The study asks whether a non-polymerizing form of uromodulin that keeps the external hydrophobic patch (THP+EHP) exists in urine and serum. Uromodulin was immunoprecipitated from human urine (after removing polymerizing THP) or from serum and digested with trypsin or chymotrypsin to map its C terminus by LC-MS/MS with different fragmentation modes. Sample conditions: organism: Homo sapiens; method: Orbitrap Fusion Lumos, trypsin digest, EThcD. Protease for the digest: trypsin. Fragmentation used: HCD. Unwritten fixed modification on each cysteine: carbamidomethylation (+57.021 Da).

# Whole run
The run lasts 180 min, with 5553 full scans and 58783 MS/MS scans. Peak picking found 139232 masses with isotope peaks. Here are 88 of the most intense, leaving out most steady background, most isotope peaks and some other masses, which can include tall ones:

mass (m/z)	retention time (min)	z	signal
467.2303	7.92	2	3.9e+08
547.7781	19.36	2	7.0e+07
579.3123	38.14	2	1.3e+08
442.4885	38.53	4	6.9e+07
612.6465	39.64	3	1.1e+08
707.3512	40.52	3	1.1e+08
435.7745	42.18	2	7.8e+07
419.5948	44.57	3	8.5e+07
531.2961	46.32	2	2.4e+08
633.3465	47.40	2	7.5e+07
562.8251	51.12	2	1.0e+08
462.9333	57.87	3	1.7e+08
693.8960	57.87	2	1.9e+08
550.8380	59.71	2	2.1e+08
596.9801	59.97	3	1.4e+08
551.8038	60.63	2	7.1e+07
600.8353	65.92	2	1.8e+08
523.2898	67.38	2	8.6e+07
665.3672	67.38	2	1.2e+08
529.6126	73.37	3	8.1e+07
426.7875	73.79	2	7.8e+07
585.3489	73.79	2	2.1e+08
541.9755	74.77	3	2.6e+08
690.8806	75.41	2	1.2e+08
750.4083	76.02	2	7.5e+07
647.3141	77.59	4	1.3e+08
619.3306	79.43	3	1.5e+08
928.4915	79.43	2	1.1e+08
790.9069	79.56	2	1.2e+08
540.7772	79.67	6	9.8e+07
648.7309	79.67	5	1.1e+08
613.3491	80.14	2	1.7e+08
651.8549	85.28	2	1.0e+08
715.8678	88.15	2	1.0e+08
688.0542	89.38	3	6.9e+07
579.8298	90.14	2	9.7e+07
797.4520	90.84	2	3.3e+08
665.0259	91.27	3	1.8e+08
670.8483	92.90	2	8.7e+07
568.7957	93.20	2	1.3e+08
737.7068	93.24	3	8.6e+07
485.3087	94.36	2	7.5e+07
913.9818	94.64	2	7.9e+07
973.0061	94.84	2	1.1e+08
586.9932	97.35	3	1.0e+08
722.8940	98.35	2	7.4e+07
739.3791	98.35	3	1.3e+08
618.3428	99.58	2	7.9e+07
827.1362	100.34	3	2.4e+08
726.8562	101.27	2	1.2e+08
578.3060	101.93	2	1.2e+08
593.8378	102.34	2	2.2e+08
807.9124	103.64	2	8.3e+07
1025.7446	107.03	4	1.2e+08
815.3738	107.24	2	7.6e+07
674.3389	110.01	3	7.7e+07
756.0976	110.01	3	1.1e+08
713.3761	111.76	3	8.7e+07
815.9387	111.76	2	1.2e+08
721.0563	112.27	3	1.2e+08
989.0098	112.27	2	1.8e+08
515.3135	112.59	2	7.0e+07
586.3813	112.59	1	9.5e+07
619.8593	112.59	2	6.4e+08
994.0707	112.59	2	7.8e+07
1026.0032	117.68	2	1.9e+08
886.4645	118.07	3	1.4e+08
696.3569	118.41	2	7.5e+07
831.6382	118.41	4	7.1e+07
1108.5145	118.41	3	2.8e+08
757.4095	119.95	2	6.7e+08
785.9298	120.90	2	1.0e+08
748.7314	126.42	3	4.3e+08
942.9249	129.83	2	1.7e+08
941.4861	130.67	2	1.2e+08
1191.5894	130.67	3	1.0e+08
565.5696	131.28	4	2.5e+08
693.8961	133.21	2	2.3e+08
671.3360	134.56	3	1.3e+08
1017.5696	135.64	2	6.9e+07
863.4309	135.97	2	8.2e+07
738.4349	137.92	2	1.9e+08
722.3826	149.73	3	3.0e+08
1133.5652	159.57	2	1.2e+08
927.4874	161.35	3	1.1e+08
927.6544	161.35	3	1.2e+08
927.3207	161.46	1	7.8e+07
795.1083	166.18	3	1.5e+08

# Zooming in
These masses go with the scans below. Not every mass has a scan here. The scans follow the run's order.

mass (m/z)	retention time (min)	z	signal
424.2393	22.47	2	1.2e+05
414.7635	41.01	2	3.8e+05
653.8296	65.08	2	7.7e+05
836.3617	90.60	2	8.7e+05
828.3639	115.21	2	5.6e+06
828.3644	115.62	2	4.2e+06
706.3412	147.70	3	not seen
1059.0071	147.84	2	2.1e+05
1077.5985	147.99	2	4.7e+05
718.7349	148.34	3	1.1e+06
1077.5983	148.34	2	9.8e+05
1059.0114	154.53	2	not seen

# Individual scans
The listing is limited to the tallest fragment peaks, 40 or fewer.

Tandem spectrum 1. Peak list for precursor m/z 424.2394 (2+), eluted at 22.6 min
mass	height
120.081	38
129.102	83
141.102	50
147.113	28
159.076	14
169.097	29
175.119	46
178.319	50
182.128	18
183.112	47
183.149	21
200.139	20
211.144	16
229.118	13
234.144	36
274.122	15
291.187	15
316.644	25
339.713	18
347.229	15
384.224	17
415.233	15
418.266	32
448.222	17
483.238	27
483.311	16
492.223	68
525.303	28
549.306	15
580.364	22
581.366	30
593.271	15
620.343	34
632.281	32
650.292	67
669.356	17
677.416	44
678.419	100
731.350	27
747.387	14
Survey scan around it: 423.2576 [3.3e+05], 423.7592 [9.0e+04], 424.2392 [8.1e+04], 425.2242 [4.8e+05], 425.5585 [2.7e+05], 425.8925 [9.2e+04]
Peak annotations:
| m/z | ion |
|---|---|
| 129.10 | y1-H2O |
| 147.11 | y1 |
| 200.14 | a2 |
| 234.14 | y2 |
| 347.23 | y3 |
| 415.23 | precursor-H2O++ |
| 418.27 | y4 |
| 483.24 | b5-H2O |
| 549.31 | y5 |
| 620.34 | y6 |
Proposed peptides: {"QVAMALSK": "95%"}
Looks chimeric with: ADKPLVGTGMER (3+), giving y1 175.12, y4 492.22, b5 525.30, y5 593.27, y6 650.29

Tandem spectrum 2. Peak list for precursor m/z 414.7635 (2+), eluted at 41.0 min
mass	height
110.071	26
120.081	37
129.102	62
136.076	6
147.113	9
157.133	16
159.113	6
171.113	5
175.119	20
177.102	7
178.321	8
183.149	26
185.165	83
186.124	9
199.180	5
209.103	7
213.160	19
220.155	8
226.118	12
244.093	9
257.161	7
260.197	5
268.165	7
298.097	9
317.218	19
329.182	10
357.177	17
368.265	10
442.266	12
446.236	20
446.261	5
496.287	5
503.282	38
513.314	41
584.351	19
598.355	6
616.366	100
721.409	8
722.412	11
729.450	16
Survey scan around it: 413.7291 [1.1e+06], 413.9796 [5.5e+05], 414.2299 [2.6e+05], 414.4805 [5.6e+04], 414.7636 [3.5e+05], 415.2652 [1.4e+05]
Peak annotations:
| m/z | ion |
|---|---|
| 129.10 | y1-H2O |
| 147.11 | y1 |
| 171.11 | internal IG |
| 185.17 | a2 |
| 213.16 | b2 |
| 244.09 | internal GEG |
| 260.20 | y2 |
| 317.22 | y3 |
| 357.18 | internal IGEG |
| 446.26 | y4 |
| 503.28 | y5 |
| 598.36 | y6-H2O |
| 616.37 | y6 |
| 729.45 | y7 |
Proposed peptides: {"VIIGEGLK": "99%"}
Looks chimeric with: AGKPIGFVCHAPGALR (4+), giving y1 175.12, b3 257.16, y5 513.31, y6 584.35, y7 721.41

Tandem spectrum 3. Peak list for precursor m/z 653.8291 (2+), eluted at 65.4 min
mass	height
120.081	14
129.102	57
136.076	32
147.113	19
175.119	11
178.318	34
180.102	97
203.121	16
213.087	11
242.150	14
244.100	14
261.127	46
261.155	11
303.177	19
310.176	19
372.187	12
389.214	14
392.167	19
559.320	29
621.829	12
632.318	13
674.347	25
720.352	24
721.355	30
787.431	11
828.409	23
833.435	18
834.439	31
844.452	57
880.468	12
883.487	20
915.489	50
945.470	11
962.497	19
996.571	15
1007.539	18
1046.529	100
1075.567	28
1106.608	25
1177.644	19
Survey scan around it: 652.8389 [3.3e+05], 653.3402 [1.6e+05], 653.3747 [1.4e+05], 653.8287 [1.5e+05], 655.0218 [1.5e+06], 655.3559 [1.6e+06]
Peak annotations: nothing assigned
Proposed peptides: none found
Some peaks fit a peptide that may have been co-isolated: KAVDDAIVALYK (2+), giving y1 147.11, y2 310.18, b9 883.49, b10 996.57, y9 1007.54, y10 1106.61, y11 1177.64

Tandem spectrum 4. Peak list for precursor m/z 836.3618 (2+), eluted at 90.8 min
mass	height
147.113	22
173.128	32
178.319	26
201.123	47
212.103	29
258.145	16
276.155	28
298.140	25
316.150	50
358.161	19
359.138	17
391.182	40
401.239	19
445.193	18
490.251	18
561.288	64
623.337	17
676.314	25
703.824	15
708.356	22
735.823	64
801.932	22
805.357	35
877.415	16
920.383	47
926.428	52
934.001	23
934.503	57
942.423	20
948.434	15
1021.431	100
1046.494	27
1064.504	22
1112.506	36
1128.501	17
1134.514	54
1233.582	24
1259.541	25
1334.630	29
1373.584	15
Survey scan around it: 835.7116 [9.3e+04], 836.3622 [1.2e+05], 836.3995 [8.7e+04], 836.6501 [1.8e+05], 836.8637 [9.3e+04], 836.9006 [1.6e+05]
Peak annotations:
| m/z | ion |
|---|---|
| 147.11 | y1 |
| 258.15 | y2-H2O |
| 276.16 | y2 |
| 359.14 | internal PNM(+15.99) |
| 391.18 | y3 |
| 490.25 | y4 |
| 561.29 | y5 |
| 703.82 | y12-CH4SO++ |
| 708.36 | y6 |
| 735.82 | y12++ |
| 926.43 | y8 |
| 1112.51 | y9 |
| 1259.54 | y10 |
| 1373.58 | y11 |
Proposed peptides: {"NSPNM(+15.99)WSMFAVDEK": "90%", "NSPNMWSM(+15.99)FAVDEK": "5%"}
The fragments leave the site open.

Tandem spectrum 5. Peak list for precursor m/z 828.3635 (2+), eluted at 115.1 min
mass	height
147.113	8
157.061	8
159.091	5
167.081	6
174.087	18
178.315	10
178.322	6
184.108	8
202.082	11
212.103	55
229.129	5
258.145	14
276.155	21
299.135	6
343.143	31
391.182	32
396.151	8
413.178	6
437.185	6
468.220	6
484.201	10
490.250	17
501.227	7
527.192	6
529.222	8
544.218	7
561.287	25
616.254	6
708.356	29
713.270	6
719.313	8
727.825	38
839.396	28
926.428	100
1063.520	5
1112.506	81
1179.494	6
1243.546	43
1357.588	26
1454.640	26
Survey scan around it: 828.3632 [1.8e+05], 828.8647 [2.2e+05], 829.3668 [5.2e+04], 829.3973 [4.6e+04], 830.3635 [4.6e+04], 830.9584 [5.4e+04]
Relative to scan 4, the neutral mass is about 16.00 Da lighter. The peaks in common include scan 4's y1, y2, y3, y4, y5, y6, y8 and y9. Shifted by that mass, divided by the ion's charge: that scan's y10 to 1243.55, y11 to 1357.59, y12++ to 727.83.
Peak annotations:
| m/z | ion |
|---|---|
| 147.11 | y1 |
| 159.09 | W immonium |
| 174.09 | a2 |
| 184.11 | internal PN-CO |
| 202.08 | b2 |
| 212.10 | internal PN |
| 258.15 | y2-H2O |
| 276.16 | y2 |
| 299.14 | b3 |
| 343.14 | internal PNM |
| 391.18 | y3 |
| 396.15 | b4-NH3 |
| 413.18 | b4 |
| 437.19 | internal SMFA |
| 490.25 | y4 |
| 527.19 | b5-NH3 |
| 529.22 | internal PNMW |
| 544.22 | b5 |
| 561.29 | y5 |
| 616.25 | internal PNMWS |
| 708.36 | y6 |
| 713.27 | b6-NH3 |
| 719.31 | y12-NH3++ |
| 727.83 | y12++ |
| 839.40 | y7 |
| 926.43 | y8 |
| 1112.51 | y9 |
| 1243.55 | y10 |
| 1357.59 | y11 |
| 1454.64 | y12 |
Proposed peptides: {"NSPNMWSMFAVDEK": "99%"}

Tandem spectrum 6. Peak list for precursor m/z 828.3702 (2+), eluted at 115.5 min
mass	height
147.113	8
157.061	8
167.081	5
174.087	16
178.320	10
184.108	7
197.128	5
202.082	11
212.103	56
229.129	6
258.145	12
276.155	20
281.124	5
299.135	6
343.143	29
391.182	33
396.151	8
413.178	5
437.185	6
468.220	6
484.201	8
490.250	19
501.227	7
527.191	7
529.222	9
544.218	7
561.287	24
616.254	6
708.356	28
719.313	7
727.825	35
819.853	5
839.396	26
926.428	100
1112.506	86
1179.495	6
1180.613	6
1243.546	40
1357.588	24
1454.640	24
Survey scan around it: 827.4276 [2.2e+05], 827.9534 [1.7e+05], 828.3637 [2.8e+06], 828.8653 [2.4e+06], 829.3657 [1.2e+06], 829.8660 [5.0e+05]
The same precursor as scan 5 and at about the same time. The peaks in common include that scan's y6, y7, y8, y9, y10, y11, y12 and y12++.
Peak annotations:
| m/z | ion |
|---|---|
| 147.11 | y1 |
| 174.09 | a2 |
| 184.11 | internal PN-CO |
| 202.08 | b2 |
| 212.10 | internal PN |
| 258.15 | y2-H2O |
| 276.16 | y2 |
| 281.12 | b3-H2O |
| 299.14 | b3 |
| 343.14 | internal PNM |
| 391.18 | y3 |
| 396.15 | b4-NH3 |
| 413.18 | b4 |
| 437.19 | internal SMFA |
| 490.25 | y4 |
| 527.19 | b5-NH3 |
| 529.22 | internal PNMW |
| 544.22 | b5 |
| 561.29 | y5 |
| 616.25 | internal PNMWS |
| 708.36 | y6 |
| 719.31 | y12-NH3++ |
| 727.83 | y12++ |
| 819.85 | precursor-NH3++ |
| 839.40 | y7 |
| 926.43 | y8 |
| 1112.51 | y9 |
| 1243.55 | y10 |
| 1357.59 | y11 |
| 1454.64 | y12 |
Proposed peptides: {"NSPNMWSMFAVDEK": "90%"}

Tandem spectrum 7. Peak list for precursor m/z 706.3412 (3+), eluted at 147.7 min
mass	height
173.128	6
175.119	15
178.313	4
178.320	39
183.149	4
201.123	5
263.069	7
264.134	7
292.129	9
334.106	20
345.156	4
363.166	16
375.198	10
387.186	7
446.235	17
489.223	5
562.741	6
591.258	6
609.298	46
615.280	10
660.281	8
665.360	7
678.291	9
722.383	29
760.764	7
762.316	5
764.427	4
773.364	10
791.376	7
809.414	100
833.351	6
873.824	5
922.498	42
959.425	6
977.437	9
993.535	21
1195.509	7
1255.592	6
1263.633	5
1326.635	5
Peak annotations:
| m/z | ion |
|---|---|
| 173.13 | internal SI-CO |
| 175.12 | y1 |
| 201.12 | internal SI |
| 263.07 | internal DM(+15.99) |
| 264.13 | a2 |
| 292.13 | b2 |
| 334.11 | internal ADM(+15.99) |
| 345.16 | b3-H2O |
| 363.17 | b3 |
| 375.20 | y3 |
| 387.19 | internal SIAD |
| 446.24 | y4 |
| 591.26 | b5 |
| 609.30 | y5 |
| 615.28 | internal PMSIAD |
| 660.28 | b6-H2O |
| 678.29 | b6 |
| 722.38 | y6 |
| 773.36 | b7-H2O |
| 791.38 | b7 |
| 809.41 | y7 |
| 922.50 | y8 |
| 959.43 | b9-H2O |
| 977.44 | b9 |
| 993.54 | y9 |
| 1195.51 | b11 |
| 1255.59 | y11 |
| 1326.64 | y12 |
Proposed peptides: {"QYAPMSIADM(+15.99)ALSLYAAER": "98%"}

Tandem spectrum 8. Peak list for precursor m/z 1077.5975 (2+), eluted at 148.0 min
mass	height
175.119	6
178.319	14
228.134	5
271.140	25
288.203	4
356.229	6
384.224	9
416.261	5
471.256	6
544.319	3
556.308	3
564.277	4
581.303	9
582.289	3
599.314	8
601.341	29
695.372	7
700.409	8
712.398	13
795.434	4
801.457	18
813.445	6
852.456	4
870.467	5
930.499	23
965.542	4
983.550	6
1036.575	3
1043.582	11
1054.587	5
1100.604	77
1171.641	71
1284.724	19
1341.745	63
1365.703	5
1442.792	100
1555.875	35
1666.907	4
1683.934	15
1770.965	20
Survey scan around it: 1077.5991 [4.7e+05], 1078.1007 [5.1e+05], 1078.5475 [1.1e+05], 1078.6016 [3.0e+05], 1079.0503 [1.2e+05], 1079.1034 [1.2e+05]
Peak annotations:
| m/z | ion |
|---|---|
| 175.12 | y1 |
| 228.13 | internal NL |
| 271.14 | b3 |
| 288.20 | y2 |
| 356.23 | a4 |
| 384.22 | b4 |
| 416.26 | y3 |
| 471.26 | b5 |
| 544.32 | y4 |
| 581.30 | b6-H2O |
| 582.29 | b6-NH3 |
| 599.31 | b6 |
| 601.34 | y5 |
| 695.37 | b7-NH3 |
| 700.41 | y6 |
| 712.40 | b7 |
| 795.43 | b8-H2O |
| 801.46 | y7 |
| 813.45 | b8 |
| 852.46 | b9-H2O |
| 870.47 | b9 |
| 930.50 | y8 |
| 965.54 | b10-H2O |
| 983.55 | b10 |
| 1036.58 | b11-H2O |
| 1043.58 | y9 |
| 1054.59 | b11 |
| 1100.60 | y10 |
| 1171.64 | y11 |
| 1284.72 | y12 |
| 1341.75 | y13 |
| 1442.79 | y14 |
| 1555.88 | y15 |
| 1666.91 | y16-NH3 |
| 1683.93 | y16 |
| 1770.97 | y17 |
Proposed peptides: {"GVNLSQITGLAGLETVGQQLR": "99%"}

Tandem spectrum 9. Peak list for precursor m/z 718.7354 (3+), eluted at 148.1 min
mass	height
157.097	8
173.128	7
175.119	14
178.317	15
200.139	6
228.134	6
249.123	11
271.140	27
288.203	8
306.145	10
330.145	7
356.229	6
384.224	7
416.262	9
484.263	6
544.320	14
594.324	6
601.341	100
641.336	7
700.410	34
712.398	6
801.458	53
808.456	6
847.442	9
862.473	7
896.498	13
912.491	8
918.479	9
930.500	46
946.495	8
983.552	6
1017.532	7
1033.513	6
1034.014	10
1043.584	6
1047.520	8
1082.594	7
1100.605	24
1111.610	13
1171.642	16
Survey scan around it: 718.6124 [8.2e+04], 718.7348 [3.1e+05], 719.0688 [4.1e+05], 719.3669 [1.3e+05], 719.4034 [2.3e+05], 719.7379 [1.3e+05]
The same neutral mass as scan 8, in a different charge state and at about the same time. Recurring here: that scan's y4, y5, y6, y7, y8, y9, y10 and y11.
Peak annotations:
| m/z | ion |
|---|---|
| 157.10 | b2 |
| 175.12 | y1 |
| 200.14 | internal NL-CO |
| 228.13 | internal NL |
| 271.14 | b3 |
| 288.20 | y2 |
| 356.23 | a4 |
| 384.22 | b4 |
| 416.26 | y3 |
| 544.32 | y4 |
| 601.34 | y5 |
| 700.41 | y6 |
| 712.40 | b7 |
| 801.46 | y7 |
| 912.49 | y8-H2O |
| 930.50 | y8 |
| 983.55 | b10 |
| 1043.58 | y9 |
| 1082.59 | y10-H2O |
| 1100.61 | y10 |
| 1111.61 | b12 |
| 1171.64 | y11 |
Proposed peptides: {"GVNLSQITGLAGLETVGQQLR": "99%"}

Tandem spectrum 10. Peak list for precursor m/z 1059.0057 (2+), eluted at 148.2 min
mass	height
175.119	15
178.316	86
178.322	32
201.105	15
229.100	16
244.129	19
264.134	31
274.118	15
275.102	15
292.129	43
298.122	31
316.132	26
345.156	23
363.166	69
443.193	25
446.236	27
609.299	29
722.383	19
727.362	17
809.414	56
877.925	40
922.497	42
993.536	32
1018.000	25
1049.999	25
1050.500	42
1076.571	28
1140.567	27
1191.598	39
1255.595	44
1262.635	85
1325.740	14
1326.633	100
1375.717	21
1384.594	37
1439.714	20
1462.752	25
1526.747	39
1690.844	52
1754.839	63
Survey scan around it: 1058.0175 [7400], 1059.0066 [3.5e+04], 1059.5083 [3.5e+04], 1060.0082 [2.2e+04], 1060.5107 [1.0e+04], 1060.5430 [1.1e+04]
Same neutral mass as scan 7, at another charge. The peaks in common include that scan's y4, y5, y6, y7, y8, y9, y11 and y12.
Peak annotations:
| m/z | ion |
|---|---|
| 175.12 | y1 |
| 201.11 | internal PM-CO |
| 229.10 | internal PM |
| 264.13 | a2 |
| 274.12 | b2-H2O |
| 275.10 | b2-NH3 |
| 292.13 | b2 |
| 298.12 | internal PMS-H2O |
| 316.13 | internal PMS |
| 345.16 | b3-H2O |
| 363.17 | b3 |
| 443.19 | b4-NH3 |
| 446.24 | y4 |
| 609.30 | y5 |
| 722.38 | y6 |
| 809.41 | y7 |
| 877.93 | y16++ |
| 922.50 | y8 |
| 993.54 | y9 |
| 1050.00 | precursor-H2O++ |
| 1050.50 | precursor-NH3++ |
| 1076.57 | y10-CH4SO |
| 1140.57 | y10 |
| 1191.60 | y11-CH4SO |
| 1255.60 | y11 |
| 1262.64 | y12-CH4SO |
| 1326.63 | y12 |
| 1375.72 | y13-CH4SO |
| 1439.71 | y13 |
| 1462.75 | y14-CH4SO |
| 1526.75 | y14 |
| 1690.84 | y16-CH4SO |
| 1754.84 | y16 |
Proposed peptides: {"QYAPMSIADM(+15.99)ALSLYAAER": "95%"}

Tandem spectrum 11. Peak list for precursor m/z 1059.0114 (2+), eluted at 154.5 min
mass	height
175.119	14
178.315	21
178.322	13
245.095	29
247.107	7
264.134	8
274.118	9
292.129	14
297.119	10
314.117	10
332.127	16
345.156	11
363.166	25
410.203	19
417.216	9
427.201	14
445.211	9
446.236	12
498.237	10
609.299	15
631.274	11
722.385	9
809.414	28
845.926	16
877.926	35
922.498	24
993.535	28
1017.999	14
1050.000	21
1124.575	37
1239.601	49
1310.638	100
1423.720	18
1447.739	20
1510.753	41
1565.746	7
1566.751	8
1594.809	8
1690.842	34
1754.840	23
Same neutral mass as scan 7, in a different charge state, but 7 min later. A modification may sit on another residue here, which would move the fragments between the two sites. Recurring here: scan 7's b3, y1, y4, y5, y6, y7, y8 and y9.
Peak annotations:
| m/z | ion |
|---|---|
| 175.12 | y1 |
| 245.10 | internal PM(+15.99) |
| 264.13 | a2 |
| 274.12 | b2-H2O |
| 292.13 | b2 |
| 314.12 | internal PM(+15.99)S-H2O |
| 332.13 | internal PM(+15.99)S |
| 345.16 | b3-H2O |
| 363.17 | b3 |
| 445.21 | internal PM(+15.99)SI |
| 446.24 | y4 |
| 609.30 | y5 |
| 631.27 | internal PM(+15.99)SIAD |
| 722.39 | y6 |
| 809.41 | y7 |
| 845.93 | y16-CH4SO++ |
| 877.93 | y16++ |
| 922.50 | y8 |
| 993.54 | y9 |
| 1050.00 | precursor-H2O++ |
| 1124.58 | y10 |
| 1239.60 | y11 |
| 1310.64 | y12 |
| 1423.72 | y13 |
| 1510.75 | y14 |
| 1690.84 | y16-CH4SO |
| 1754.84 | y16 |
Proposed peptides: {"QYAPM(+15.99)SIADMALSLYAAER": "99%"}

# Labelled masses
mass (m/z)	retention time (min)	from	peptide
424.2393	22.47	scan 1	QVAMALSK
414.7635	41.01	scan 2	VIIGEGLK
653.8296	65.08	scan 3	unassigned
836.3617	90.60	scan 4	NSPNM(+15.99)WSMFAVDEK (site uncertain)
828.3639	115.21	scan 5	NSPNMWSMFAVDEK
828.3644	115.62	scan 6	NSPNMWSMFAVDEK
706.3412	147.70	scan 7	QYAPMSIADM(+15.99)ALSLYAAER
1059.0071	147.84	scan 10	QYAPMSIADM(+15.99)ALSLYAAER
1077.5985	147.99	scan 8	GVNLSQITGLAGLETVGQQLR
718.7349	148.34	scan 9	GVNLSQITGLAGLETVGQQLR
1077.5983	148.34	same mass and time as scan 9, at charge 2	GVNLSQITGLAGLETVGQQLR
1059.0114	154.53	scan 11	QYAPM(+15.99)SIADMALSLYAAER